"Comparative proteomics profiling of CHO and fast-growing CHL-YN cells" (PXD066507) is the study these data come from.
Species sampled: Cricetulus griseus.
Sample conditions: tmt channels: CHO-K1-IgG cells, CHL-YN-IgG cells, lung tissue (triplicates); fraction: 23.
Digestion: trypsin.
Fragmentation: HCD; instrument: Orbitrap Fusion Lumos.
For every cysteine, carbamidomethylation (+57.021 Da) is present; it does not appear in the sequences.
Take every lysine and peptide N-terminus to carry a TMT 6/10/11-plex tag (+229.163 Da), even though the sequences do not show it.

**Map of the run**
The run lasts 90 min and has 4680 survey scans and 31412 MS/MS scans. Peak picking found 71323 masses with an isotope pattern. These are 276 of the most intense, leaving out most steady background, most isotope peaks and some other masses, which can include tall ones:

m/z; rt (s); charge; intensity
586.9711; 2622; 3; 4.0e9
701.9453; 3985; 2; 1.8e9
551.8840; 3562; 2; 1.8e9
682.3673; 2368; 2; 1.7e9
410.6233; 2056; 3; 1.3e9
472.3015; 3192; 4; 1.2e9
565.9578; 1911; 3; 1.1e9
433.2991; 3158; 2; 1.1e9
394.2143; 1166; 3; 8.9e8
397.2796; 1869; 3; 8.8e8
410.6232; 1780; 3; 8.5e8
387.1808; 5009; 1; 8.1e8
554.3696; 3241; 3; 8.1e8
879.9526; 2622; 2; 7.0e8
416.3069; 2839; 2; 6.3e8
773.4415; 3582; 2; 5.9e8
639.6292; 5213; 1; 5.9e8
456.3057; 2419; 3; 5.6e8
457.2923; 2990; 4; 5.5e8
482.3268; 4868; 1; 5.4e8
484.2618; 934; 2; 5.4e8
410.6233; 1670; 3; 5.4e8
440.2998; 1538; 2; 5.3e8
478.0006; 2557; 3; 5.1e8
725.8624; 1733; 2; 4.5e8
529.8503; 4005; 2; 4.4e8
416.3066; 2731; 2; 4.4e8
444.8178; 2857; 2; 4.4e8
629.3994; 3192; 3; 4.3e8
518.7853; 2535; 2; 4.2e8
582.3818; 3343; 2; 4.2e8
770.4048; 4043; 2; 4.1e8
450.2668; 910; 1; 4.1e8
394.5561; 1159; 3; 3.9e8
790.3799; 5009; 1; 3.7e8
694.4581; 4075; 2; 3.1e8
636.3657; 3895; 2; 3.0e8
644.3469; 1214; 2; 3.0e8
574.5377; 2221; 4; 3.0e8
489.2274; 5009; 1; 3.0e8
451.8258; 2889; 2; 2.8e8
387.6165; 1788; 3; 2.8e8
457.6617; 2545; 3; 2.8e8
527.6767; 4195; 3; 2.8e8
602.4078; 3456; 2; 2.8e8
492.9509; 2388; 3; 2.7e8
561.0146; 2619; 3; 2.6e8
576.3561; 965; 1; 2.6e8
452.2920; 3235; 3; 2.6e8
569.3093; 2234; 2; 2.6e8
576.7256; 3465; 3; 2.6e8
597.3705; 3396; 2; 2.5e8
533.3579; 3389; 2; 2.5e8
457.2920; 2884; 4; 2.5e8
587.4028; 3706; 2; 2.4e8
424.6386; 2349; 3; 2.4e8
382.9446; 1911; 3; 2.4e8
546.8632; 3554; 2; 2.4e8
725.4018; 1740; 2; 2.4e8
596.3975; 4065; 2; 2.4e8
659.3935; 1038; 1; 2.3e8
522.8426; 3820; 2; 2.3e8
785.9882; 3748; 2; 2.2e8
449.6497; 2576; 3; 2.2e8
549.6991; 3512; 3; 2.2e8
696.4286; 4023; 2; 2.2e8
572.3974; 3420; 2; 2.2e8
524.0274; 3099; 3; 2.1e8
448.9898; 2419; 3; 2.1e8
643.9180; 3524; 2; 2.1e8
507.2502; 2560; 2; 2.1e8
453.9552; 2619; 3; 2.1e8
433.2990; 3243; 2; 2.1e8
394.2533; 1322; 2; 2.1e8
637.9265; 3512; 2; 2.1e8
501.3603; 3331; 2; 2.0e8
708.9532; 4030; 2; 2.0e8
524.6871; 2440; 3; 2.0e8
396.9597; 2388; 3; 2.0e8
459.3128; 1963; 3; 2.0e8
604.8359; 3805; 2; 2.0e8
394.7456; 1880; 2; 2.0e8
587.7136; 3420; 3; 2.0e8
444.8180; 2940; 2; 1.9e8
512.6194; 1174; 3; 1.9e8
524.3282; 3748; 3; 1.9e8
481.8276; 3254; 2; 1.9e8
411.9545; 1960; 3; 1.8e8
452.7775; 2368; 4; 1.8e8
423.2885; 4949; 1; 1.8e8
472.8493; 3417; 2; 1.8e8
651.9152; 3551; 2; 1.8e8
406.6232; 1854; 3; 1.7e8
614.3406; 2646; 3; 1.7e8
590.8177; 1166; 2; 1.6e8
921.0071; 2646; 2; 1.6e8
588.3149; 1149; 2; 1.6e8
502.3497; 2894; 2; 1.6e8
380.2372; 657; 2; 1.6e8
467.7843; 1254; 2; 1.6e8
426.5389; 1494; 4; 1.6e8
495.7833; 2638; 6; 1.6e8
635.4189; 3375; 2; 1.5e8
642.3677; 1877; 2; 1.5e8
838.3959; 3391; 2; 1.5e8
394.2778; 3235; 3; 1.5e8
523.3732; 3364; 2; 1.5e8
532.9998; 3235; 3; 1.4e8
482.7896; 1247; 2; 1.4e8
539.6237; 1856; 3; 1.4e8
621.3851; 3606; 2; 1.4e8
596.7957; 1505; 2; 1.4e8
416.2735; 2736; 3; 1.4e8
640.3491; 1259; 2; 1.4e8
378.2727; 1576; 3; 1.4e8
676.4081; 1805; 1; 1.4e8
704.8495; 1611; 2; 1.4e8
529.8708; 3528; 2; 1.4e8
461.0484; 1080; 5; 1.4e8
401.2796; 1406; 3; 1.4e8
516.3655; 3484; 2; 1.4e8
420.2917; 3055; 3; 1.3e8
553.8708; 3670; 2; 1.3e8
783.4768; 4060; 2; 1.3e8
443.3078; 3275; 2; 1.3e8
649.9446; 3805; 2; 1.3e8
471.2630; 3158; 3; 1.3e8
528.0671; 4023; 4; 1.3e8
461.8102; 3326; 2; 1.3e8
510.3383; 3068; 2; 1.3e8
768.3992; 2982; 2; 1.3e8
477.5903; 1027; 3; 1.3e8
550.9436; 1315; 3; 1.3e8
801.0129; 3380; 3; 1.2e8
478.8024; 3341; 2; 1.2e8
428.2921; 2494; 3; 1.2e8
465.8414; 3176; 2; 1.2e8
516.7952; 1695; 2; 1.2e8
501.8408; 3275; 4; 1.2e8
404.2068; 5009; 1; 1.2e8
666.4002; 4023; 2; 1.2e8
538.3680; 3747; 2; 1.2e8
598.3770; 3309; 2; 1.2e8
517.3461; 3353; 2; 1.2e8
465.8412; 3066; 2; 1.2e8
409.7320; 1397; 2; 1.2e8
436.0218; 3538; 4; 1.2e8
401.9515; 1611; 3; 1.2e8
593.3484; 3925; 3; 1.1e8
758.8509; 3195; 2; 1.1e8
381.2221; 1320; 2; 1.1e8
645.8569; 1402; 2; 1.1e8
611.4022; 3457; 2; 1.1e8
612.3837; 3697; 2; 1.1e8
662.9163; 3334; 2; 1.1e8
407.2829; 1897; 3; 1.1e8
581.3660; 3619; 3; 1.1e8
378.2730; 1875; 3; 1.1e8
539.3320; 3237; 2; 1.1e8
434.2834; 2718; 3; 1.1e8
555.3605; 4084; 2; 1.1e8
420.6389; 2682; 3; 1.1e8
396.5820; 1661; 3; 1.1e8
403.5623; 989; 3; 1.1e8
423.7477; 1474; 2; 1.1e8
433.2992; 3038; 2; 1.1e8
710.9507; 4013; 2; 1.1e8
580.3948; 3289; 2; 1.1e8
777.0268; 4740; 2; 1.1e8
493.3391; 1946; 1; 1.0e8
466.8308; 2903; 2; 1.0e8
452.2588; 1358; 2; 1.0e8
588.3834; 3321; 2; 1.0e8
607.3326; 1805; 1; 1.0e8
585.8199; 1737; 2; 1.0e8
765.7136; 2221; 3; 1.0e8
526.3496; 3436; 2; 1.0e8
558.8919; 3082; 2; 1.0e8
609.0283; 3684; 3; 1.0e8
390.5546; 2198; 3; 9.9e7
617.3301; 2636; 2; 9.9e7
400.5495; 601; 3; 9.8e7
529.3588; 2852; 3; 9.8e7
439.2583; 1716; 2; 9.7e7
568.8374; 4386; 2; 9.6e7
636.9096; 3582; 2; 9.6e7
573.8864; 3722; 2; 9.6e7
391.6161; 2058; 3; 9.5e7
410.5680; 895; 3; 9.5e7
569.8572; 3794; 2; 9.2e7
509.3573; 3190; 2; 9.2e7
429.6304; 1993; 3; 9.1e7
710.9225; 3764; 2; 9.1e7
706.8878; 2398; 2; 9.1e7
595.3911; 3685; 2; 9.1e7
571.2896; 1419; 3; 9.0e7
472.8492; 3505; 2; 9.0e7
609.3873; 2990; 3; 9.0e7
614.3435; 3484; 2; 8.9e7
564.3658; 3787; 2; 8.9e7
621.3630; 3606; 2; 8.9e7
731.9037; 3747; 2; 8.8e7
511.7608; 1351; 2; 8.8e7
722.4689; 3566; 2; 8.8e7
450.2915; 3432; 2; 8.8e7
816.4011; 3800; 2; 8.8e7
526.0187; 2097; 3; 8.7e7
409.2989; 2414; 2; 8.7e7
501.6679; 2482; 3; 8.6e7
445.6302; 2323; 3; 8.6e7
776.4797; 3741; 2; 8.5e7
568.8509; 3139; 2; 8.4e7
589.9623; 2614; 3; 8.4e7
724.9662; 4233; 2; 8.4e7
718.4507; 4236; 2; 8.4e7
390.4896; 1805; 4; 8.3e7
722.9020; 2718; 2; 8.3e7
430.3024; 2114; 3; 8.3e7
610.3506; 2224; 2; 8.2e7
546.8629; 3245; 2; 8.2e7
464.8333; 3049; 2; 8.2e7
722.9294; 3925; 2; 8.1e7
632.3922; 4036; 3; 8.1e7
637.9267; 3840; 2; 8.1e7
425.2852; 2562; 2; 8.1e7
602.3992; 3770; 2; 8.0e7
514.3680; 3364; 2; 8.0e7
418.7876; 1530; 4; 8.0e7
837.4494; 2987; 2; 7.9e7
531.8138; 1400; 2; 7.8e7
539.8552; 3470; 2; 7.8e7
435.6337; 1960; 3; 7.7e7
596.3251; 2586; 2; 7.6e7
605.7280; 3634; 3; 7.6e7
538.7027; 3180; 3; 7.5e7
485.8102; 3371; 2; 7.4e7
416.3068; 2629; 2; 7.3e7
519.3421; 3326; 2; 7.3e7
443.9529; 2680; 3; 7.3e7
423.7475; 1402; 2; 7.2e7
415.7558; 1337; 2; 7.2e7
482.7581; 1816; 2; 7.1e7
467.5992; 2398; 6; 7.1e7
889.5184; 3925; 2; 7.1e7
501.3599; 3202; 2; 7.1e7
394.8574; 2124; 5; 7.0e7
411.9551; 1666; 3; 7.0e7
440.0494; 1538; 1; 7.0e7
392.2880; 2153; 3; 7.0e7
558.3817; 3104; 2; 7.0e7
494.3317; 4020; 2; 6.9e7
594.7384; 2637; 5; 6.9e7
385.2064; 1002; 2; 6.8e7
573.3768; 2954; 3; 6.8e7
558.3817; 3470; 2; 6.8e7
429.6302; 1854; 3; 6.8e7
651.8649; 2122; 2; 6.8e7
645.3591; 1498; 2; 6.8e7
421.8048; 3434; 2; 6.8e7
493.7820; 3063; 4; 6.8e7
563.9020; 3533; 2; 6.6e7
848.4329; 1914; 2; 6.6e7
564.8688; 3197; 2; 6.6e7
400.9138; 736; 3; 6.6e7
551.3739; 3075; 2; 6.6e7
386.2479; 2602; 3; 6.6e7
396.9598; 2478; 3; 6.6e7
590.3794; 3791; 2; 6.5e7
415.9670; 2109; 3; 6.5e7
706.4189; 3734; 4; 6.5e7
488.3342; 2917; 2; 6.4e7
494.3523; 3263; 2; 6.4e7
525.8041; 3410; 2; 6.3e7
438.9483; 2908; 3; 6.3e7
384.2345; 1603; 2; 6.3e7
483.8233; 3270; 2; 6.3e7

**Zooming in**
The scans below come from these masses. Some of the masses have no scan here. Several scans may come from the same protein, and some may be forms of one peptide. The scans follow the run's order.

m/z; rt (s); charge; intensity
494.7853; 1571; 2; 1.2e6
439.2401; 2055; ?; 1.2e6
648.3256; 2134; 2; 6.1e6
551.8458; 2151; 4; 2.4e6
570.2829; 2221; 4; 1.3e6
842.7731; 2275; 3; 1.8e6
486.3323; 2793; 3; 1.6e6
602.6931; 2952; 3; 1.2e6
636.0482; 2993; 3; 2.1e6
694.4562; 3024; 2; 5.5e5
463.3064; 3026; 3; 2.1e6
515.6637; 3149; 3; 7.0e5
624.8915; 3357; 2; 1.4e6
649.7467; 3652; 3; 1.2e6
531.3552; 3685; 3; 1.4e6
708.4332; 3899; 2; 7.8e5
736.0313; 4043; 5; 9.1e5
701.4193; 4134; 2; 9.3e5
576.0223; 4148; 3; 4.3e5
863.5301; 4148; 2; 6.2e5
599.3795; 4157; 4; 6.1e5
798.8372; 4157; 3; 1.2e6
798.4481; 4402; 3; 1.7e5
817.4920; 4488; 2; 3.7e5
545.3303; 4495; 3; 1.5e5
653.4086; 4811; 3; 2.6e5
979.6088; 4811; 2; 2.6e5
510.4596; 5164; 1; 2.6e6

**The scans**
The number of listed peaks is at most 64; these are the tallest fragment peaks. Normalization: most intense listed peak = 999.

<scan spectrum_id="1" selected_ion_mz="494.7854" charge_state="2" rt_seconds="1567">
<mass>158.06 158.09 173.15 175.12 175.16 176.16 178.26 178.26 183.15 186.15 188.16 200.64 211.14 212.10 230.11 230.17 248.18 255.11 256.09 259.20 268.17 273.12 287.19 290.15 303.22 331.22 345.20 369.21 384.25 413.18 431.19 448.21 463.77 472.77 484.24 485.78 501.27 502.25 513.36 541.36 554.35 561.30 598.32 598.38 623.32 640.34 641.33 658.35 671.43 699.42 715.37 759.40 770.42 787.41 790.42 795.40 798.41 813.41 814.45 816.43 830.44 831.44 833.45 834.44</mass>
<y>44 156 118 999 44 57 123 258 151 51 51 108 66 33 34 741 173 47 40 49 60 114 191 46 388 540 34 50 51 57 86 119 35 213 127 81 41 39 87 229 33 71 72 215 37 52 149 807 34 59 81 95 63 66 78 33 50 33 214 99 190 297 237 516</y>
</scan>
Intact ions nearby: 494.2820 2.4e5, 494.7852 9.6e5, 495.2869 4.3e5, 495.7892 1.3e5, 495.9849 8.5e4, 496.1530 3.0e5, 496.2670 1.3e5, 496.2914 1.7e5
Fragment annotation:
| m/z | ion |
|---|---|
| 158.09 | y1-NH3 |
| 175.12 | y1 |
| 183.15 | int PI-CO |
| 211.14 | int PI |
| 230.17 | whole tag |
| 268.17 | int PIG |
| 273.12 | y2-NH3 |
| 290.15 | y2 |
| 303.22 | a1 |
| 331.22 | b1 |
| 369.21 | int PIGT |
| 431.19 | y4-NH3 |
| 448.21 | y4 |
| 484.24 | int PIGTD |
| 485.78 | prec-H2O^2+ |
| 513.36 | a3 |
| 541.36 | b3 |
| 561.30 | y5 |
| 598.38 | b4 |
| 640.34 | y6-H2O |
| 641.33 | y6-NH3 |
| 658.35 | y6 |
| 671.43 | a5 |
| 699.42 | b5 |
| 814.45 | b6 |
Putative IDs: {"TPIGTDR": "99%"}

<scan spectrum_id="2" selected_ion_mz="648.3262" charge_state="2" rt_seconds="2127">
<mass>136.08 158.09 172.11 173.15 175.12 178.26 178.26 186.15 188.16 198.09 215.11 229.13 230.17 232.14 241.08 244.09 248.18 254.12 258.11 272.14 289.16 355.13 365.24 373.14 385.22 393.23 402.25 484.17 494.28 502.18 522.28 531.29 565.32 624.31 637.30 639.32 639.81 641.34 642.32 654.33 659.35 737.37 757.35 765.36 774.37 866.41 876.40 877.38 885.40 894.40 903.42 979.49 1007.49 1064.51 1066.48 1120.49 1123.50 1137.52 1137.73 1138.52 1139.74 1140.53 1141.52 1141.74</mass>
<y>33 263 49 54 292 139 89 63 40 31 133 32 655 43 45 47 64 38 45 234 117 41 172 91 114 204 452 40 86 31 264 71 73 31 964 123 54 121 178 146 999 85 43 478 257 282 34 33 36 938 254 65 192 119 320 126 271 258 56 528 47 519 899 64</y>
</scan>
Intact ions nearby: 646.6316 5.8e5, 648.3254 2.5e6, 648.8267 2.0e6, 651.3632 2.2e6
Fragment annotation:
| m/z | ion |
|---|---|
| 136.08 | imm Y |
| 158.09 | y1-NH3 |
| 175.12 | y1 |
| 215.11 | y2-NH3 |
| 230.17 | whole tag |
| 232.14 | y2 |
| 244.09 | int DQ |
| 258.11 | int QE |
| 272.14 | y3-NH3 |
| 289.16 | y3 |
| 355.13 | int EDQ-H2O |
| 365.24 | a1 |
| 373.14 | int EDQ |
| 385.22 | y4-NH3 |
| 393.23 | b1 |
| 402.25 | y4 |
| 494.28 | a2 |
| 502.18 | int EDQE |
| 522.28 | b2 |
| 531.29 | y5 |
| 637.30 | b3 |
| 639.32 | prec-H2O^2+ |
| 639.81 | prec-NH3^2+ |
| 641.34 | y6-H2O |
| 642.32 | y6-NH3 |
| 659.35 | y6 |
| 737.37 | a4 |
| 757.35 | y7-NH3 |
| 765.36 | b4 |
| 774.37 | y7 |
| 866.41 | a5 |
| 876.40 | b5-H2O |
| 877.38 | b5-NH3 |
| 885.40 | y8-H2O |
| 894.40 | b5 |
| 903.42 | y8 |
| 979.49 | a6 |
| 1007.49 | b6 |
| 1064.51 | b7 |
Putative IDs: {"YEDQELGGR": "99%"}

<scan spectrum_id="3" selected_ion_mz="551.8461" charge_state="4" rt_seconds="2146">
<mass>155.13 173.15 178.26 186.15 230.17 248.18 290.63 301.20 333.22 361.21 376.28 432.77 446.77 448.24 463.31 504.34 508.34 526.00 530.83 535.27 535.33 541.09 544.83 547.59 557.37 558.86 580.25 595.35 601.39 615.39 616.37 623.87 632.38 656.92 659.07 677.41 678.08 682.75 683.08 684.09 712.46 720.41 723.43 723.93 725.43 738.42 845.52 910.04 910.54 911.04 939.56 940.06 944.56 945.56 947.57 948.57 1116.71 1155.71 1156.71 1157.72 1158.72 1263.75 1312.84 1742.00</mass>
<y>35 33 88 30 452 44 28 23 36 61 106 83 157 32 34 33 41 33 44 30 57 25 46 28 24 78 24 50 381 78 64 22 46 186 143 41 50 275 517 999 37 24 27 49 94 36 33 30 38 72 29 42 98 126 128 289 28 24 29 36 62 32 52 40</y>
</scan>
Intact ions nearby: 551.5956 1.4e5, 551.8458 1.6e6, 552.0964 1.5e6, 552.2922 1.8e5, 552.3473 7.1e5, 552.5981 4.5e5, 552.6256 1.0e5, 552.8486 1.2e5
Fragment annotation:
| m/z | ion |
|---|---|
| 230.17 | whole tag |
| 301.20 | y3^2+ |
| 333.22 | a1 |
| 361.21 | b1 |
| 376.28 | y1 |
| 446.77 | b4^2+ |
| 448.24 | b2 |
| 504.34 | y2 |
| 508.34 | y5^2+ |
| 535.27 | b3 |
| 535.33 | b9^3+ |
| 544.83 | b6^2+ |
| 547.59 | prec-NH3^4+ |
| 557.37 | y9^3+ |
| 558.86 | y6^2+ |
| 595.35 | b7^2+ |
| 601.39 | y3 |
| 615.39 | y11^3+ |
| 623.87 | b8^2+ |
| 656.92 | y8^2+ |
| 712.46 | int PVTGK |
| 1116.71 | y6 |
| 1312.84 | y8 |
Putative IDs: {"MSSKPVTGKPQK": "99%"}

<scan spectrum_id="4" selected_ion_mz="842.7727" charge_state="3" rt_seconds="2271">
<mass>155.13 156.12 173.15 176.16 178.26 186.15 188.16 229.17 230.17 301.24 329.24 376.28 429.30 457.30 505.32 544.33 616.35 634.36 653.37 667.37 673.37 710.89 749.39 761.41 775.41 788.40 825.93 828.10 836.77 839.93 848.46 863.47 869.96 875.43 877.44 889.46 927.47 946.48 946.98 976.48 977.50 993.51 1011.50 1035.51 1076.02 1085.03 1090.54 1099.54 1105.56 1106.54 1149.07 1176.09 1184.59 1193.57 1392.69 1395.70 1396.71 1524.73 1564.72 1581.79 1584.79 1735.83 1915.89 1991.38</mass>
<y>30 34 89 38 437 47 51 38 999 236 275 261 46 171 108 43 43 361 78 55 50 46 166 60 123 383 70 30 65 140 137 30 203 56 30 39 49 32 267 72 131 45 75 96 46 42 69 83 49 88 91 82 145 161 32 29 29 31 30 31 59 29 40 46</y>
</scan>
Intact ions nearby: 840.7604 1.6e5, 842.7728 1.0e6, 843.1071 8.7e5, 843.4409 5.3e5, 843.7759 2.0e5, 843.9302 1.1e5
Fragment annotation:
| m/z | ion |
|---|---|
| 230.17 | whole tag |
| 301.24 | a1 |
| 329.24 | b1 |
| 376.28 | y1 |
| 429.30 | a2 |
| 457.30 | b2 |
| 505.32 | y2 |
| 544.33 | b3 |
| 616.35 | y3-H2O |
| 634.36 | y3 |
| 667.37 | b8^2+ |
| 673.37 | b4 |
| 710.89 | b9^2+ |
| 749.39 | y4 |
| 775.41 | b10^2+ |
| 788.40 | b5 |
| 836.77 | prec-H2O^3+ |
| 839.93 | b11^2+ |
| 848.46 | y5 |
| 869.96 | y11^2+ |
| 875.43 | b6 |
| 889.46 | b12^2+ |
| 927.47 | y12^2+ |
| 946.98 | b13^2+ |
| 976.48 | b7 |
| 977.50 | y6 |
| 1011.50 | b14^2+ |
| 1035.51 | y14^2+ |
| 1076.02 | b15^2+ |
| 1090.54 | y15-H2O^2+ |
| 1099.54 | y15^2+ |
| 1106.54 | y7 |
| 1193.57 | y8 |
Putative IDs: {"VQSEDSTKSEEVDEEK": "99%"}

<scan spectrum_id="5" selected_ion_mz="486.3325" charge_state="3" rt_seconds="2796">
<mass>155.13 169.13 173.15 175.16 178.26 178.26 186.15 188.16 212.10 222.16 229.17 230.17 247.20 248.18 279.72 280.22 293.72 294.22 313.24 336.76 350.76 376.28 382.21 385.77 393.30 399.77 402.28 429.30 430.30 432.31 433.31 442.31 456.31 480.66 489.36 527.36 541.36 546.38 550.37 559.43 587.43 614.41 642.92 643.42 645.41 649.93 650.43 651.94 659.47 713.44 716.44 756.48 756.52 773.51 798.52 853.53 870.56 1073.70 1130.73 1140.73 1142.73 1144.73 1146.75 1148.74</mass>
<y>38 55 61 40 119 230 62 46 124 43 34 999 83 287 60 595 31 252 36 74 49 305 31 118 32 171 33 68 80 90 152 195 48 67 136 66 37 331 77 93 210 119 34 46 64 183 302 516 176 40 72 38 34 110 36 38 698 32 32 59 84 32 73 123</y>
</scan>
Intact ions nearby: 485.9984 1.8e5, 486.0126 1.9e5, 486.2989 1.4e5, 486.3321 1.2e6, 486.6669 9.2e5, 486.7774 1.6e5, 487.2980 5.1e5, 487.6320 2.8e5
Fragment annotation:
| m/z | ion |
|---|---|
| 230.17 | whole tag |
| 294.22 | b1^2+ |
| 376.28 | y1 |
| 382.21 | int PNLG |
| 399.77 | b3^2+ |
| 456.31 | b4^2+ |
| 480.66 | prec-NH3^3+ |
| 489.36 | y2 |
| 541.36 | b6^2+ |
| 546.38 | y3 |
| 559.43 | a1 |
| 587.43 | b1 |
| 659.47 | y4 |
| 756.48 | y5-NH3 |
| 773.51 | y5 |
| 798.52 | b3 |
| 853.53 | y6-NH3 |
| 870.56 | y6 |
Putative IDs: {"KPNLGLK": "99%"}

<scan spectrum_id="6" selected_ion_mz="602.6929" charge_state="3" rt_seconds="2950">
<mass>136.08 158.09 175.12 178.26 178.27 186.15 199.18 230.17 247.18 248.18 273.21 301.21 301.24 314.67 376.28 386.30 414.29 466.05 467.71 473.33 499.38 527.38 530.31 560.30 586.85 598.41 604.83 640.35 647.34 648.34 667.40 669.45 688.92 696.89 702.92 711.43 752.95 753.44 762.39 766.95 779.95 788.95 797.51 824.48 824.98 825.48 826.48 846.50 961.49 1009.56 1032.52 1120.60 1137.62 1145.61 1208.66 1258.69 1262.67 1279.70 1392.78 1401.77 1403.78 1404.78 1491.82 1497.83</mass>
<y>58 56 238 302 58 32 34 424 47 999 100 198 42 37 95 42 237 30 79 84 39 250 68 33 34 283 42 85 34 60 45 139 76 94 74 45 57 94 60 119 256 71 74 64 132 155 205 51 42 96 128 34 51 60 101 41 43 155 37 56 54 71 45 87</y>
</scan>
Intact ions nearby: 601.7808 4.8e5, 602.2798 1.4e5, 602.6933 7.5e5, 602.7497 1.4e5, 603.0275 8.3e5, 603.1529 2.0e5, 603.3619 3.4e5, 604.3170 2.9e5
Fragment annotation: none made
Putative IDs: none found

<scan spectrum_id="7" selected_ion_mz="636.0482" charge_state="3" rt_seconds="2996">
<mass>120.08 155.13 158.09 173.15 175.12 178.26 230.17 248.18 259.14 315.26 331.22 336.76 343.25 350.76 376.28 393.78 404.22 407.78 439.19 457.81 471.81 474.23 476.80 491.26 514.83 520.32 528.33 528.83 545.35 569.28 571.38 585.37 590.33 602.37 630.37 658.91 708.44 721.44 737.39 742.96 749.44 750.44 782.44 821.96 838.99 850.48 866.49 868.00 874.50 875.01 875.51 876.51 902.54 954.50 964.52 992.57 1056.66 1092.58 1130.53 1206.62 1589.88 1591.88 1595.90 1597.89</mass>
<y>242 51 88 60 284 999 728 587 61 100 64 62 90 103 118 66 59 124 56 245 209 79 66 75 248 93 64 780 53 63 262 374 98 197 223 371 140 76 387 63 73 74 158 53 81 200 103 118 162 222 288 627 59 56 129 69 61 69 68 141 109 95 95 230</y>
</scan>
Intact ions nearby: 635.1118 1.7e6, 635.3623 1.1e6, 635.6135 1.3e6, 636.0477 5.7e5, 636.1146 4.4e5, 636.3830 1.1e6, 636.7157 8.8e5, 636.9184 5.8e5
Fragment annotation:
| m/z | ion |
|---|---|
| 120.08 | imm F |
| 158.09 | y1-NH3 |
| 175.12 | y1 |
| 230.17 | whole tag |
| 259.14 | y2-NH3 |
| 315.26 | a1 |
| 343.25 | b1 |
| 350.76 | b2^2+ |
| 404.22 | y3 |
| 407.78 | b3^2+ |
| 471.81 | b4^2+ |
| 474.23 | y4-NH3 |
| 491.26 | y4 |
| 520.32 | b5-NH3^2+ |
| 528.83 | b5^2+ |
| 585.37 | b6^2+ |
| 590.33 | y5 |
| 630.37 | prec-NH3^3+ |
| 658.91 | b7^2+ |
| 708.44 | b8^2+ |
| 737.39 | y6 |
| 742.96 | b9-H2O^2+ |
| 782.44 | y11^2+ |
| 850.48 | y7 |
| 964.52 | y8 |
| 1056.66 | b5 |
| 1092.58 | y9 |
| 1206.62 | y10 |
Putative IDs: {"LKNQNIFVSQTR": "99%"}

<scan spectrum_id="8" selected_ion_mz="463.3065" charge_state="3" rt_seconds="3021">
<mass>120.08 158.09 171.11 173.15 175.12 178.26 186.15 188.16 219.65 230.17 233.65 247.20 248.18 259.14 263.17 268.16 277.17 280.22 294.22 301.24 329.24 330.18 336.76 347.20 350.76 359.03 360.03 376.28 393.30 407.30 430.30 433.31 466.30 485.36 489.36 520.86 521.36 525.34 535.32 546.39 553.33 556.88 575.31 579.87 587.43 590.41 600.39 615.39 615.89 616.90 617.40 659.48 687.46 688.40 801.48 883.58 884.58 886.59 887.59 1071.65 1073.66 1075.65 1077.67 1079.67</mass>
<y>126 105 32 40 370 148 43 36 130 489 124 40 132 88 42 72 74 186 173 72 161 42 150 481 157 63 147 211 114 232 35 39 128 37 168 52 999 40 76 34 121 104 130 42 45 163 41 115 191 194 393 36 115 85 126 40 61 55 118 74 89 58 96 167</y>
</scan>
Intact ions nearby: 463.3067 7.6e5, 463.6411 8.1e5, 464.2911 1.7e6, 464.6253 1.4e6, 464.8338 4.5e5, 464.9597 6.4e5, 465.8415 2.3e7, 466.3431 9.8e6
Fragment annotation:
| m/z | ion |
|---|---|
| 158.09 | y1-NH3 |
| 175.12 | y1 |
| 230.17 | whole tag |
| 259.14 | y2-NH3 |
| 294.22 | b1^2+ |
| 330.18 | y3-NH3 |
| 347.20 | y3 |
| 350.76 | b2^2+ |
| 407.30 | b3^2+ |
| 521.36 | b5^2+ |
| 556.88 | b6^2+ |
| 575.31 | y5 |
| 587.43 | b1 |
| 688.40 | y6 |
| 801.48 | y7 |
Putative IDs: {"KLLLDATR": "99%"}

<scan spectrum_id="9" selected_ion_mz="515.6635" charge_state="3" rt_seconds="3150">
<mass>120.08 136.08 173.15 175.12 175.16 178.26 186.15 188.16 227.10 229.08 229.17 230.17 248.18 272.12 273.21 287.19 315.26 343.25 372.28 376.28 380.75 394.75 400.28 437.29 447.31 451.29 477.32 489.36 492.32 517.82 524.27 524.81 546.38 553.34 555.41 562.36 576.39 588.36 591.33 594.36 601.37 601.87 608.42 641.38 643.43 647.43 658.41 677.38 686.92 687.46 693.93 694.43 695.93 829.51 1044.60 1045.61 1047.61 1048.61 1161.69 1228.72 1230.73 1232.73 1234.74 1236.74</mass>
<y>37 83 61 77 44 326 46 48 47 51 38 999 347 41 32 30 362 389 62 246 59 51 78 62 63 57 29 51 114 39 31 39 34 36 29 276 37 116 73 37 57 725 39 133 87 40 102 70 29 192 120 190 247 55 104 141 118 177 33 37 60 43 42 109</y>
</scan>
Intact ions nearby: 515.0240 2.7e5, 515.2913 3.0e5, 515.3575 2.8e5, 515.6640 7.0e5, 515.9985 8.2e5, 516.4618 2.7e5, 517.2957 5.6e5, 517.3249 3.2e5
Fragment annotation:
| m/z | ion |
|---|---|
| 230.17 | whole tag |
| 315.26 | a1 |
| 343.25 | b1 |
| 376.28 | y1 |
| 492.32 | b5^2+ |
| 517.82 | y4^2+ |
| 553.34 | y5^2+ |
| 562.36 | y2 |
| 601.87 | y6^2+ |
| 641.38 | int PAKD |
| 677.38 | y3 |
Putative IDs: {"LPAKDWK": "99%"}

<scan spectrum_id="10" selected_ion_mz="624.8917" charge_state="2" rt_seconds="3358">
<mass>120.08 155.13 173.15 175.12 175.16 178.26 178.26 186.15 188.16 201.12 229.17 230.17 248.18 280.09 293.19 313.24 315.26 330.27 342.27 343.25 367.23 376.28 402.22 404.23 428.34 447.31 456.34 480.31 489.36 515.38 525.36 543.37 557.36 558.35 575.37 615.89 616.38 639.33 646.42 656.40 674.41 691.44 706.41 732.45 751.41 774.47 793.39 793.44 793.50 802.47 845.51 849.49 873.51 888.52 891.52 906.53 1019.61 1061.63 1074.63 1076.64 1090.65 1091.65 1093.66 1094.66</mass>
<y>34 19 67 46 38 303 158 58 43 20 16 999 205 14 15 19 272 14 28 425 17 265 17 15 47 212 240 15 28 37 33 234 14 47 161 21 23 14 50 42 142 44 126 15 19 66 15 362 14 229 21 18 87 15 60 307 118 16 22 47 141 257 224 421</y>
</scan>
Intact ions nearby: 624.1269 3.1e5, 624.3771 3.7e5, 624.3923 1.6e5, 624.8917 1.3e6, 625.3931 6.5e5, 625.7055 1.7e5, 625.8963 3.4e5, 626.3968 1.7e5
Fragment annotation:
| m/z | ion |
|---|---|
| 201.12 | int LS |
| 230.17 | whole tag |
| 315.26 | a1 |
| 343.25 | b1 |
| 376.28 | y1 |
| 428.34 | a2 |
| 447.31 | y2 |
| 456.34 | b2 |
| 515.38 | a3 |
| 525.36 | b3-H2O |
| 543.37 | b3 |
| 557.36 | y3-H2O |
| 558.35 | y3-NH3 |
| 575.37 | y3 |
| 615.89 | prec-H2O^2+ |
| 616.38 | prec-NH3^2+ |
| 646.42 | a4 |
| 656.40 | b4-H2O |
| 674.41 | b4 |
| 706.41 | y4 |
| 774.47 | a5 |
| 793.44 | y5 |
| 802.47 | b5 |
| 845.51 | a6 |
| 873.51 | b6 |
| 888.52 | y6-H2O |
| 906.53 | y6 |
Putative IDs: {"LLSMQAK": "99%"}

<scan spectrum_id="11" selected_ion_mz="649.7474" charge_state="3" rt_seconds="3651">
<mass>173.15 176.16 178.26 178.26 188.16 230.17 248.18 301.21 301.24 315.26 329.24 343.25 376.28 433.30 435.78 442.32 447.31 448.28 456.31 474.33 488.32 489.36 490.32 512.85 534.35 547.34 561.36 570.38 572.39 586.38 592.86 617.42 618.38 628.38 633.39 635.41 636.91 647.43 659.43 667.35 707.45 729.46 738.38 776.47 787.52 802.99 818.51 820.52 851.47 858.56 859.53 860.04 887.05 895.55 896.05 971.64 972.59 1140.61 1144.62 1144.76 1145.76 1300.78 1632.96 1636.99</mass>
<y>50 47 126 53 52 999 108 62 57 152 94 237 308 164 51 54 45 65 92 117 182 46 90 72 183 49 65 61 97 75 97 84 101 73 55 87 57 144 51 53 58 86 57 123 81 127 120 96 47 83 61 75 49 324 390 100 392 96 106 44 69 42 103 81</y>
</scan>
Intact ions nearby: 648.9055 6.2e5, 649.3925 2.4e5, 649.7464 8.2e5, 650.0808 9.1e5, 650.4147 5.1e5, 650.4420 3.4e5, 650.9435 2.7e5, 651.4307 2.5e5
Fragment annotation:
| m/z | ion |
|---|---|
| 230.17 | whole tag |
| 315.26 | a1 |
| 343.25 | b1 |
| 376.28 | y1 |
| 433.30 | y2 |
| 488.32 | b5^2+ |
| 490.32 | b2 |
| 534.35 | y3 |
| 547.34 | b3 |
| 586.38 | b7^2+ |
| 618.38 | b4 |
| 633.39 | int FGAK |
| 647.43 | y4 |
| 707.45 | b9^2+ |
| 729.46 | y10^2+ |
| 776.47 | y5 |
| 802.99 | y11^2+ |
| 972.59 | y7 |
Putative IDs: {"LFGAKPVELTGK": "99%"}
Likely interfering peptide: VIAGIGLAK/2 at m/z 650.44, with b2 442.32, y2 447.31, b4 570.38, y4 617.42, y6 787.52, y7 858.56, y8 971.64

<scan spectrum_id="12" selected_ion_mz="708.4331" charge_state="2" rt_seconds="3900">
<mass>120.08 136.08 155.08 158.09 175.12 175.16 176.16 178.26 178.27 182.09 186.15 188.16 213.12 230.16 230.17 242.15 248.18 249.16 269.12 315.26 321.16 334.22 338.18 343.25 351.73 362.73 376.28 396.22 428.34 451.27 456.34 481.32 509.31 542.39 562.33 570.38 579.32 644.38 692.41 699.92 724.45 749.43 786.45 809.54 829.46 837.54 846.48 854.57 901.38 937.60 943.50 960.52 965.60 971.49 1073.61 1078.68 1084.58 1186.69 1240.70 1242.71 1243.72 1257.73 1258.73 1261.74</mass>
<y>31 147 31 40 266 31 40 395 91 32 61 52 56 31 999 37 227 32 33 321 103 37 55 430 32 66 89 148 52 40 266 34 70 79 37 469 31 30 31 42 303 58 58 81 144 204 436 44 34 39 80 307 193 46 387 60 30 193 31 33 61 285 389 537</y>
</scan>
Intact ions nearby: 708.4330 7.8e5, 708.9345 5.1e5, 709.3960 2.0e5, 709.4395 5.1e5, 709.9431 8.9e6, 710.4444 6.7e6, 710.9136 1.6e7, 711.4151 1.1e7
Fragment annotation:
| m/z | ion |
|---|---|
| 136.08 | imm Y |
| 155.08 | int PG |
| 158.09 | y1-NH3 |
| 175.12 | y1 |
| 230.17 | whole tag |
| 242.15 | int LQ |
| 269.12 | int NPG |
| 315.26 | a1 |
| 321.16 | y2-NH3 |
| 338.18 | y2 |
| 343.25 | b1 |
| 396.22 | int PGLQ |
| 428.34 | a2 |
| 451.27 | y3 |
| 456.34 | b2 |
| 509.31 | int PGLQL |
| 542.39 | a3 |
| 570.38 | b3 |
| 579.32 | y4 |
| 692.41 | y5 |
| 699.92 | prec-NH3^2+ |
| 724.45 | b5 |
| 749.43 | y6 |
| 809.54 | a6 |
| 829.46 | y7-NH3 |
| 837.54 | b6 |
| 846.48 | y7 |
| 937.60 | a7 |
| 943.50 | y8-NH3 |
| 960.52 | y8 |
| 965.60 | b7 |
| 1073.61 | y9 |
| 1078.68 | b8 |
Putative IDs: {"LLNPGLQLYR": "99%"}

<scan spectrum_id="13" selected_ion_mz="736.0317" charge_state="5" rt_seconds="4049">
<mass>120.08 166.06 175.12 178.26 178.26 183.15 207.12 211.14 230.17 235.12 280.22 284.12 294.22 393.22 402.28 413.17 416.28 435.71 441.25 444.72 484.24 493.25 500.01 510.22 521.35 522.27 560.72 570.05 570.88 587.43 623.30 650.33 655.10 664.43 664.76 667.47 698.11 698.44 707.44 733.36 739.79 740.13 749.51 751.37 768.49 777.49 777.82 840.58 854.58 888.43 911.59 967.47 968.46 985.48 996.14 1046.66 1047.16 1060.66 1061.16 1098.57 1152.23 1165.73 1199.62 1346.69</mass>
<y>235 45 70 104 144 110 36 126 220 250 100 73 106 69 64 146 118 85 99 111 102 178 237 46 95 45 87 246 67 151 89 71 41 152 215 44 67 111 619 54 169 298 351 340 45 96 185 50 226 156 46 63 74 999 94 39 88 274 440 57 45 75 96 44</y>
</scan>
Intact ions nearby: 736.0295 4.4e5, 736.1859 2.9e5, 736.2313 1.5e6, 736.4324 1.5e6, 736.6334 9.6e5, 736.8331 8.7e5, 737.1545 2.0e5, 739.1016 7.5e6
Fragment annotation:
| m/z | ion |
|---|---|
| 120.08 | imm F |
| 175.12 | y1 |
| 183.15 | int PL-CO |
| 207.12 | int PH-CO |
| 211.14 | int PL |
| 230.17 | whole tag |
| 235.12 | int PH |
| 284.12 | int PGE |
| 294.22 | b1^2+ |
| 393.22 | y3 |
| 413.17 | int PGEE |
| 416.28 | b3^2+ |
| 435.71 | y7-H2O^2+ |
| 444.72 | y7^2+ |
| 484.24 | y8-H2O^2+ |
| 493.25 | y8^2+ |
| 500.01 | b7^3+ |
| 510.22 | int PGEEP |
| 521.35 | b5^2+ |
| 522.27 | y4 |
| 570.05 | b9^3+ |
| 570.88 | b6^2+ |
| 587.43 | b1 |
| 623.30 | int PLPGEE |
| 650.33 | y5 |
| 664.43 | b12^3+ |
| 664.76 | b12^3+ 13C |
| 667.47 | int PLVK |
| 707.44 | b13^3+ |
| 733.36 | y6-H2O |
| 739.79 | b14^3+ |
| 740.13 | b14^3+ 13C |
| 749.51 | b7^2+ |
| 751.37 | y6 |
| 777.49 | b15^3+ |
| 777.82 | b15^3+ 13C |
| 854.58 | b9^2+ |
| 888.43 | y7 |
| 911.59 | int PFPLVK |
| 967.47 | y8-H2O |
| 968.46 | y8-NH3 |
| 985.48 | y8 |
| 996.14 | b12^2+ |
| 1060.66 | b13^2+ |
| 1061.16 | b13^2+ 13C |
| 1098.57 | y9 |
| 1165.73 | b15^2+ |
| 1199.62 | y10 |
| 1346.69 | y11 |
Putative IDs: {"KPFPLVKPLPGEEPLFTIPHTQEAFR": "99%"}

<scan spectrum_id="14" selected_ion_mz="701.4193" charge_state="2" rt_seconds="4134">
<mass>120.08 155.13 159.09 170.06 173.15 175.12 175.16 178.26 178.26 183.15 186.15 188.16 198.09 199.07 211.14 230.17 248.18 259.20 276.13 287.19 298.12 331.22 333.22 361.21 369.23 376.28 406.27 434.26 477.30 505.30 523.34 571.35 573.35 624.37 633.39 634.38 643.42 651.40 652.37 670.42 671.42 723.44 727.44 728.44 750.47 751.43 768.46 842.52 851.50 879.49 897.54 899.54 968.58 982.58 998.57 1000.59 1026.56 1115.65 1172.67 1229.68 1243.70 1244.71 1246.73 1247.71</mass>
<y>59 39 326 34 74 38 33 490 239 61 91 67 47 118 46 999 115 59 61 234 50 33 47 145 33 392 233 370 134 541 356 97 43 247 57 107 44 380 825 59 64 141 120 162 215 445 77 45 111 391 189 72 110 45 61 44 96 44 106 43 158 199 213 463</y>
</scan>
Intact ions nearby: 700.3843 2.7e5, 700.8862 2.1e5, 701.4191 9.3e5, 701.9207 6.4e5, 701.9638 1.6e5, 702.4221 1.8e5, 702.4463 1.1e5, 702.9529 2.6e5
Fragment annotation:
| m/z | ion |
|---|---|
| 120.08 | imm F |
| 230.17 | whole tag |
| 259.20 | a1 |
| 276.13 | int QF |
| 287.19 | b1 |
| 376.28 | y1 |
| 406.27 | a2 |
| 434.26 | b2 |
| 477.30 | a3 |
| 505.30 | b3 |
| 523.34 | y2 |
| 624.37 | a4 |
| 633.39 | y3-H2O |
| 634.38 | y3-NH3 |
| 651.40 | y3 |
| 652.37 | b4 |
| 723.44 | a5 |
| 750.47 | y4 |
| 751.43 | b5 |
| 851.50 | a6 |
| 879.49 | b6 |
| 897.54 | y5 |
| 968.58 | y6 |
| 998.57 | a7 |
| 1026.56 | b7 |
| 1115.65 | y7 |
Putative IDs: {"GFAFVQFK": "99%"}

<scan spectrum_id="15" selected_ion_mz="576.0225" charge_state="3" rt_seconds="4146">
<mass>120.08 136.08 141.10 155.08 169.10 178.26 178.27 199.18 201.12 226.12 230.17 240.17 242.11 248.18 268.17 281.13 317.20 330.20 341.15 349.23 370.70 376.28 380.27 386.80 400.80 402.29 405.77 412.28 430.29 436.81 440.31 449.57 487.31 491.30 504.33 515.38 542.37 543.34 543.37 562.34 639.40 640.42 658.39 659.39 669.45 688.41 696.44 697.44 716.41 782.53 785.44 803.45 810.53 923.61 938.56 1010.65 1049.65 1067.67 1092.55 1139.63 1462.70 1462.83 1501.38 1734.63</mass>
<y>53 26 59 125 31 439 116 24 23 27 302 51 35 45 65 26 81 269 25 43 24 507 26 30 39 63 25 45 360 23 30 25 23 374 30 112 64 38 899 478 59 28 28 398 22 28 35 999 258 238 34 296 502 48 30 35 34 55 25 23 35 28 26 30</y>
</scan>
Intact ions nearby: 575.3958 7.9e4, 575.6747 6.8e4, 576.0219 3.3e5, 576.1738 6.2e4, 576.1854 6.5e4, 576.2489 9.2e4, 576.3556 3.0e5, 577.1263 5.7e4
Fragment annotation:
| m/z | ion |
|---|---|
| 141.10 | int PA-CO |
| 155.08 | int PG |
| 169.10 | int PA |
| 201.12 | int LS |
| 226.12 | int GPA |
| 230.17 | whole tag |
| 242.11 | int SGP |
| 268.17 | int LPG |
| 317.20 | b1 |
| 330.20 | y4^2+ |
| 341.15 | int GPAD |
| 376.28 | y1 |
| 402.29 | a2 |
| 412.28 | b2-H2O |
| 430.29 | b2 |
| 491.30 | y2 |
| 515.38 | a3 |
| 543.37 | b3 |
| 562.34 | y3 |
| 640.42 | b4 |
| 659.39 | y4 |
| 669.45 | a5 |
| 697.44 | b5 |
| 716.41 | y5 |
| 782.53 | a6 |
| 785.44 | y6-H2O |
| 803.45 | y6 |
| 810.53 | b6 |
| 923.61 | b7 |
| 1010.65 | b8 |
| 1049.65 | b9-H2O |
| 1067.67 | b9 |
Putative IDs: {"SLLPGLLSGPADK": "99%"}

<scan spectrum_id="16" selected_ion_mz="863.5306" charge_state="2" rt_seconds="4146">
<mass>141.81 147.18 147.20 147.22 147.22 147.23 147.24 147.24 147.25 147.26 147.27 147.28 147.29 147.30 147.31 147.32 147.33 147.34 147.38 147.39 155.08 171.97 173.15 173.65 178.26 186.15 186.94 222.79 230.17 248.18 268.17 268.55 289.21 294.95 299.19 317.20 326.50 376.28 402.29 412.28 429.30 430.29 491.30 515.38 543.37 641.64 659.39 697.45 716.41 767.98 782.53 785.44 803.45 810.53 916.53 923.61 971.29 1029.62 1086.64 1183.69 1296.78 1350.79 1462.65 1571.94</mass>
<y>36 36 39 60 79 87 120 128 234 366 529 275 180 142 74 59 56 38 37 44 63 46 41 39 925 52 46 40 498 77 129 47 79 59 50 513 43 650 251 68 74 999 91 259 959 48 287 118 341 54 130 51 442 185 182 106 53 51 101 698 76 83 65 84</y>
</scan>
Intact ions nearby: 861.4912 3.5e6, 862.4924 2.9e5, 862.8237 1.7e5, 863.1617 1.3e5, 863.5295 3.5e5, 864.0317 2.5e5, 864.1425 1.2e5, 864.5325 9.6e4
The same neutral mass as scan 15, in a different charge state and at about the same time. The peaks in common include scan 15's b5, b6, b7, y1, y2, y4, y5 and y6.
Fragment annotation:
| m/z | ion |
|---|---|
| 155.08 | int PG |
| 230.17 | whole tag |
| 268.17 | int LPG |
| 289.21 | a1 |
| 317.20 | b1 |
| 376.28 | y1 |
| 402.29 | a2 |
| 412.28 | b2-H2O |
| 430.29 | b2 |
| 491.30 | y2 |
| 515.38 | a3 |
| 543.37 | b3 |
| 659.39 | y4 |
| 697.45 | b5 |
| 716.41 | y5 |
| 782.53 | a6 |
| 785.44 | y6-H2O |
| 803.45 | y6 |
| 810.53 | b6 |
| 916.53 | y7 |
| 923.61 | b7 |
| 1029.62 | y8 |
| 1086.64 | y9 |
| 1183.69 | y10 |
| 1296.78 | y11 |
| 1350.79 | b12 |
Putative IDs: {"SLLPGLLSGPADK": "99%"}

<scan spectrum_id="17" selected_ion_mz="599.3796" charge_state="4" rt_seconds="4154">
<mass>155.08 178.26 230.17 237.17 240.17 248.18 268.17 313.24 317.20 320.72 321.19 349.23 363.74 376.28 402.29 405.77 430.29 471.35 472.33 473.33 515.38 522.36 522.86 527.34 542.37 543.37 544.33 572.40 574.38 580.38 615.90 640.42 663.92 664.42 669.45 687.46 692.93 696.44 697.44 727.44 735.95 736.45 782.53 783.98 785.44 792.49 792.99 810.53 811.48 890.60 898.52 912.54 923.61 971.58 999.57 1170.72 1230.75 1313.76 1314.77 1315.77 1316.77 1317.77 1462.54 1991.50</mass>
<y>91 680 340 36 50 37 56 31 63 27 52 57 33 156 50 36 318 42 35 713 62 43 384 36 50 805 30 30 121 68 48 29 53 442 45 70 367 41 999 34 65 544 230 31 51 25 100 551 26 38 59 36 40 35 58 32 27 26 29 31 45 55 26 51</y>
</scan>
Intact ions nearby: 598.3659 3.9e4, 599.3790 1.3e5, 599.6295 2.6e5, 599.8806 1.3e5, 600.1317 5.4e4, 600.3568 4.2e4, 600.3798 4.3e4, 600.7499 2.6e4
Relative to scan 16, the neutral mass is about 668.44 Da heavier. Recurring here: scan 16's b1, b2, b3, b5, b6, b7 and y1.
Fragment annotation:
| m/z | ion |
|---|---|
| 155.08 | int PG |
| 230.17 | whole tag |
| 237.17 | y2^2+ |
| 268.17 | int LPG |
| 317.20 | b1 |
| 376.28 | y1 |
| 402.29 | a2 |
| 430.29 | b2 |
| 471.35 | int KL |
| 473.33 | y2 |
| 515.38 | a3 |
| 522.86 | y5^2+ |
| 543.37 | b3 |
| 544.33 | int ADK |
| 572.40 | int KLT |
| 574.38 | y3 |
| 580.38 | y6^2+ |
| 615.90 | y7^2+ |
| 640.42 | b4 |
| 664.42 | y8^2+ |
| 669.45 | y4-H2O |
| 687.46 | y4 |
| 692.93 | y9^2+ |
| 697.44 | b5 |
| 727.44 | y10-H2O^2+ |
| 736.45 | y10^2+ |
| 782.53 | a6 |
| 783.98 | y11-H2O^2+ |
| 792.99 | y11^2+ |
| 810.53 | b6 |
| 923.61 | b7 |
Putative IDs: {"SLLPGLLSGPADKLTPK": "99%"}

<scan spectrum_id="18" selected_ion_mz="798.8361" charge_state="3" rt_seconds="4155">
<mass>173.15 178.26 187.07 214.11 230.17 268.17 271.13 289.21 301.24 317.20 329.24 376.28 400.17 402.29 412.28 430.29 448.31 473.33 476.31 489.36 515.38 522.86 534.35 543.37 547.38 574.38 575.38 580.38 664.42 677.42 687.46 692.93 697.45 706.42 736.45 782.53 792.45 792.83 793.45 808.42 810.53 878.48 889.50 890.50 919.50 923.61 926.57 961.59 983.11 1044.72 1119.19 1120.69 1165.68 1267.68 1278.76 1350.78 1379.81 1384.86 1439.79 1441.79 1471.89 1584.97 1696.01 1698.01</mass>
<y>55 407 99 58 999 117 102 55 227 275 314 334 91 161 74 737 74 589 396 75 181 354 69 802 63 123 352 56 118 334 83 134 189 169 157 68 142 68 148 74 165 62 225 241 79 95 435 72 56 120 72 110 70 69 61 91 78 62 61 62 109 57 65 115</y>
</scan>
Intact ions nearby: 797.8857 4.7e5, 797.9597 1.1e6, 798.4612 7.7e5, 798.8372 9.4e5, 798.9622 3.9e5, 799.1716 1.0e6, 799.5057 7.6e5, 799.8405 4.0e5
Same neutral mass as scan 17, in a different charge state and at about the same time. Shared peaks include scan 17's y2, y3, y4, y5^2+, y6^2+, y8^2+, y9^2+ and y10^2+.
Fragment annotation:
| m/z | ion |
|---|---|
| 187.07 | int AD |
| 230.17 | whole tag |
| 268.17 | int LPG |
| 289.21 | a1 |
| 317.20 | b1 |
| 376.28 | y1 |
| 402.29 | a2 |
| 412.28 | b2-H2O |
| 430.29 | b2 |
| 473.33 | y2 |
| 515.38 | a3 |
| 522.86 | y5^2+ |
| 543.37 | b3 |
| 574.38 | y3 |
| 580.38 | y6^2+ |
| 664.42 | y8^2+ |
| 687.46 | y4 |
| 692.93 | y9^2+ |
| 697.45 | b5 |
| 736.45 | y10^2+ |
| 782.53 | a6 |
| 792.83 | prec-H2O^3+ |
| 810.53 | b6 |
| 923.61 | b7 |
| 926.57 | y14^2+ |
| 961.59 | b15^2+ |
| 983.11 | y15^2+ |
| 1044.72 | y5 |
| 1350.78 | b12 |
| 1384.86 | y9 |
| 1471.89 | y10 |
| 1584.97 | y11 |
Putative IDs: {"SLLPGLLSGPADKLTPK": "99%"}

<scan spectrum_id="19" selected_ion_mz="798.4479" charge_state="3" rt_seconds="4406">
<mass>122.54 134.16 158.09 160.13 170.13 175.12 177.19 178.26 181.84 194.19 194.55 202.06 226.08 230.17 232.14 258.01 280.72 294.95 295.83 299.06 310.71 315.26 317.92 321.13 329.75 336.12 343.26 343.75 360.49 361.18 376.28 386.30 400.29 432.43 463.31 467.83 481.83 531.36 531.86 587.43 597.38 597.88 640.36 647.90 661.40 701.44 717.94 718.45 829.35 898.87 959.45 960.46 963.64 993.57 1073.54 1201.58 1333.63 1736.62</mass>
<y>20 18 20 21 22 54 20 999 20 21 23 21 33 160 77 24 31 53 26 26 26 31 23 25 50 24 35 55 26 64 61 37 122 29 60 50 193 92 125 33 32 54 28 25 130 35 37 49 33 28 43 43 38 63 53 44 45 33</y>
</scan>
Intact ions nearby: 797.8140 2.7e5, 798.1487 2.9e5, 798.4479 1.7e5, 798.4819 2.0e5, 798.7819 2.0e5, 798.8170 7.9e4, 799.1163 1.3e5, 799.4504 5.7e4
Fragment annotation:
| m/z | ion |
|---|---|
| 158.09 | y1-NH3 |
| 175.12 | y1 |
| 230.17 | whole tag |
| 232.14 | y2 |
| 343.75 | b2^2+ |
| 361.18 | y3 |
| 400.29 | b3^2+ |
| 481.83 | b4^2+ |
| 531.36 | b5^2+ |
| 587.43 | b1 |
| 661.40 | b7^2+ |
| 717.94 | b8^2+ |
| 718.45 | b8^2+ 13C |
| 829.35 | y7-NH3 |
| 959.45 | y8 |
| 960.46 | y8 13C |
| 1201.58 | y10 |
Putative IDs: {"KVLYVMELLQNQDEGR": "99%"}

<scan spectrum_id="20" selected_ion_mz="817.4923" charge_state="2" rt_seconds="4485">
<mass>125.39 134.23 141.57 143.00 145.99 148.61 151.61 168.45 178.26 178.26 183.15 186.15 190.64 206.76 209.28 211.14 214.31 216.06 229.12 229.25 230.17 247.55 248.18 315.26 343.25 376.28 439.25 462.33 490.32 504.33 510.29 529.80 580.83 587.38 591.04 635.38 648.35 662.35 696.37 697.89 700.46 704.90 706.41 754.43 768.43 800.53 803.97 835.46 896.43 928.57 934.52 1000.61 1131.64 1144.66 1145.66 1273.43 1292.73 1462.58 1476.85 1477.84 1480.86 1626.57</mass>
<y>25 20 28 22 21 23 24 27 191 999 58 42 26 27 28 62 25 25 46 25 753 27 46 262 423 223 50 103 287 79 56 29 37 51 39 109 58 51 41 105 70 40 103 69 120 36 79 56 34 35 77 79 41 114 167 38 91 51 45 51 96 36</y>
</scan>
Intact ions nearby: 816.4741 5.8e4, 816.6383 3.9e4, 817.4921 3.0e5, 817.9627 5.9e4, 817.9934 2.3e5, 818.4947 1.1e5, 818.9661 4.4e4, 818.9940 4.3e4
Fragment annotation:
| m/z | ion |
|---|---|
| 230.17 | whole tag |
| 315.26 | a1 |
| 343.25 | b1 |
| 376.28 | y1 |
| 439.25 | int PIVE |
| 462.33 | a2 |
| 490.32 | b2 |
| 504.33 | y2 |
| 510.29 | int PIVEA |
| 587.38 | b3 |
| 635.38 | y3 |
| 700.46 | b4 |
| 706.41 | y4 |
| 835.46 | y5 |
| 928.57 | b6 |
| 934.52 | y6 |
| 1144.66 | y8 |
Putative IDs: {"LFPIVEAMQK": "99%"}

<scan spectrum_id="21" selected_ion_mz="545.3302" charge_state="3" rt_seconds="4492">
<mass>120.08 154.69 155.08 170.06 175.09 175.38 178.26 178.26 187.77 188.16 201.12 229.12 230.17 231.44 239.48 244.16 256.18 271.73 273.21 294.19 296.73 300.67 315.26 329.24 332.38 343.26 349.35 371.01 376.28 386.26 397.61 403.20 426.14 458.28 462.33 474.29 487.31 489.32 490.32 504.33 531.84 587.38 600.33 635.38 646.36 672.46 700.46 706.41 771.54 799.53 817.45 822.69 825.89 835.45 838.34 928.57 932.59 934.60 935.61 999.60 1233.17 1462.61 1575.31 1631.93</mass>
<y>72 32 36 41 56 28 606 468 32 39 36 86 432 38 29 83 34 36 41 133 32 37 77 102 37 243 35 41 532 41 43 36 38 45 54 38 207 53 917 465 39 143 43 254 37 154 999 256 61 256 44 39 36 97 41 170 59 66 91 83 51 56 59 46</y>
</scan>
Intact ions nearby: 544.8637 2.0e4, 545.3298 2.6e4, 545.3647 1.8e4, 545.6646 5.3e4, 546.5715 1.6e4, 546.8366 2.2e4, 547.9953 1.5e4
Same neutral mass as scan 20, at another charge and at about the same time. The peaks in common include that scan's b3, b4, b6, y1, y2, y3, y4 and y5.
Fragment annotation:
| m/z | ion |
|---|---|
| 120.08 | imm F |
| 201.12 | int VE-CO |
| 229.12 | int VE |
| 230.17 | whole tag |
| 244.16 | y2-NH3^2+ |
| 315.26 | a1 |
| 343.26 | b1 |
| 376.28 | y1 |
| 462.33 | a2 |
| 487.31 | y2-NH3 |
| 490.32 | b2 |
| 504.33 | y2 |
| 587.38 | b3 |
| 635.38 | y3 |
| 646.36 | y9^2+ |
| 672.46 | a4 |
| 700.46 | b4 |
| 706.41 | y4 |
| 771.54 | a5 |
| 799.53 | b5 |
| 817.45 | y5-H2O |
| 835.45 | y5 |
| 928.57 | b6 |
| 999.60 | b7 |
Putative IDs: {"LFPIVEAMQK": "99%"}

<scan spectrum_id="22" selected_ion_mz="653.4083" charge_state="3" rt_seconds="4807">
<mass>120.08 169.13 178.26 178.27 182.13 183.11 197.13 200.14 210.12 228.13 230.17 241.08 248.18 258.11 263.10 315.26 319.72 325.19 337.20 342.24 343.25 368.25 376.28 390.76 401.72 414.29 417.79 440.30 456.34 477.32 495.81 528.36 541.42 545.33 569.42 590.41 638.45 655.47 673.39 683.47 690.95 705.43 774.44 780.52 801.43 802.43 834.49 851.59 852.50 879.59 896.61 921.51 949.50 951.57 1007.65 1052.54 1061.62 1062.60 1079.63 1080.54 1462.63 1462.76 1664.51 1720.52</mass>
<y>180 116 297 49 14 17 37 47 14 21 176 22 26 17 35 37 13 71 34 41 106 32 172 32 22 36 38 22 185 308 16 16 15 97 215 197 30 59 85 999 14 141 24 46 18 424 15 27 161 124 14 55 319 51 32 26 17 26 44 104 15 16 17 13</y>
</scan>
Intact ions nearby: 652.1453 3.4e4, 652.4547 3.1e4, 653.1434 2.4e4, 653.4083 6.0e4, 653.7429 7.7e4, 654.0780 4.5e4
Fragment annotation:
| m/z | ion |
|---|---|
| 120.08 | imm F |
| 169.13 | int PV-CO |
| 197.13 | int PV |
| 200.14 | int LN-CO |
| 228.13 | int LN |
| 230.17 | whole tag |
| 263.10 | int FD |
| 315.26 | a1 |
| 325.19 | int LNP |
| 343.25 | b1 |
| 376.28 | y1 |
| 456.34 | b2 |
| 477.32 | y2 |
| 541.42 | a3 |
| 569.42 | b3 |
| 590.41 | y3 |
| 655.47 | a4 |
| 683.47 | b4 |
| 705.43 | y4 |
| 780.52 | b5 |
| 834.49 | y5-H2O |
| 851.59 | a6 |
| 852.50 | y5 |
| 879.59 | b6 |
| 951.57 | y6 |
| 1007.65 | b7 |
| 1061.62 | y7-H2O |
| 1062.60 | y7-NH3 |
| 1079.63 | y7 |
Putative IDs: {"ILLNPVQVFDITK": "99%"}

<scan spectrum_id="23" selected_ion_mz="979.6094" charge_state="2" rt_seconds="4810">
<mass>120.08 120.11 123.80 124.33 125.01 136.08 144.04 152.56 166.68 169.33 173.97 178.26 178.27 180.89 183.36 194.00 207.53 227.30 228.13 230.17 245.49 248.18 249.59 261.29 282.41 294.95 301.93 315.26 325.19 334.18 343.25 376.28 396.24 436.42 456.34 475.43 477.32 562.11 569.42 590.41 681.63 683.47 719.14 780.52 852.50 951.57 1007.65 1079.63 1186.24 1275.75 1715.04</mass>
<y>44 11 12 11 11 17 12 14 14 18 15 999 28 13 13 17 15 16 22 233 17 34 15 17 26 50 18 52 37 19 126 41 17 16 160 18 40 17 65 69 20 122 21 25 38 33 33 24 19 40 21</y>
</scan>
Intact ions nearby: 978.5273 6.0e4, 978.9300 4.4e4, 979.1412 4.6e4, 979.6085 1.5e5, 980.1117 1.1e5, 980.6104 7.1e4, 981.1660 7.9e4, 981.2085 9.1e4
The same neutral mass as scan 22, in a different charge state and at about the same time. The peaks in common include scan 22's b5, b7, y1, y2, y3, y5, y6 and y7.
Fragment annotation:
| m/z | ion |
|---|---|
| 120.08 | imm F |
| 230.17 | whole tag |
| 315.26 | a1 |
| 325.19 | int LNP |
| 343.25 | b1 |
| 376.28 | y1 |
| 456.34 | b2 |
| 477.32 | y2 |
| 569.42 | b3 |
| 590.41 | y3 |
| 683.47 | b4 |
| 780.52 | b5 |
| 852.50 | y5 |
| 951.57 | y6 |
| 1007.65 | b7 |
| 1079.63 | y7 |
| 1275.75 | y9 |
Putative IDs: {"ILLNPVQVFDITK": "99%"}

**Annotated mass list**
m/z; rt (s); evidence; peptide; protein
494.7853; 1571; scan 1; TPIGTDR; Baz1b
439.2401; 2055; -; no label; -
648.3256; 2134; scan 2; YEDQELGGR; Baz1b
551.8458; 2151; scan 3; MSSKPVTGKPQK; Rbm28
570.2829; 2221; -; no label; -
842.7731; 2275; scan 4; VQSEDSTKSEEVDEEK; Baz1b
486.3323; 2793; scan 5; KPNLGLK; Baz1b
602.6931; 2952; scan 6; no label; -
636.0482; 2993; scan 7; LKNQNIFVSQTR; Rbm28
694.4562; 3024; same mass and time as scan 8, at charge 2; KLLLDATR; Rbm28
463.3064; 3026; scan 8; KLLLDATR; Rbm28
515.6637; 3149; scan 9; LPAKDWK; Edc4
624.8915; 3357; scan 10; LLSMQAK; Baz1b
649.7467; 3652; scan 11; LFGAKPVELTGK; Serpinf2
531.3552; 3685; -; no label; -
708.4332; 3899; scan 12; LLNPGLQLYR; a variant or close relative of Arf-GAP with coiled-coil, ANK repeat and PH domain-containing protein (G3GSJ5)
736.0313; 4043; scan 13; KPFPLVKPLPGEEPLFTIPHTQEAFR; Baz1b
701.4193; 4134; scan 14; GFAFVQFK; Rbm28
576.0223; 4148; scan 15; SLLPGLLSGPADK; Edc4
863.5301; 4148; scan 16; SLLPGLLSGPADK; Edc4
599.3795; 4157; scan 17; SLLPGLLSGPADKLTPK; Edc4
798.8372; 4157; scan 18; SLLPGLLSGPADKLTPK; Edc4
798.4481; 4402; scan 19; KVLYVMELLQNQDEGR; Edc4
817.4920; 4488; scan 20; LFPIVEAMQK; Arf-GAP with coiled-coil, ANK repeat and PH domain-containing protein (G3GSJ5)
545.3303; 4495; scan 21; LFPIVEAMQK; Arf-GAP with coiled-coil, ANK repeat and PH domain-containing protein (G3GSJ5)
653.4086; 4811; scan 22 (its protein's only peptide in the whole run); ILLNPVQVFDITK; Dgke (rests on one peptide)
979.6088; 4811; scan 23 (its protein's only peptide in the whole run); ILLNPVQVFDITK; Dgke (rests on one peptide)
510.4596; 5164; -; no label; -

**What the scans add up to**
- Scans 1, 2, 4, 5, 10 and 13: 6 peptides of Tyrosine-protein kinase BAZ1B (Baz1b, A0A8C2QBZ6). These scans cover residues 8-33, 579-587, 846-852, 900-906, 1035-1041 and 1120-1135 of its 1480 residues.
- Scans 3, 7, 8 and 14: 4 peptides of RNA-binding protein 28 (Rbm28, A0A3L7IIC6). These scans cover residues 155-162, 498-509, 526-533 and 620-631 of its 779 residues.
- Scans 9, 15, 16, 17, 18 and 19: 4 peptides of Enhancer of mRNA-decapping protein 4 (Edc4, A0A9J7FMR8). These scans cover residues 429-444, 697-713 and 923-929 of its 1420 residues.
- Scans 12, 20 and 21: 2 peptides of Arf-GAP with coiled-coil, ANK repeat and PH domain-containing protein (I79_000610, G3GSJ5) or of its close relatives.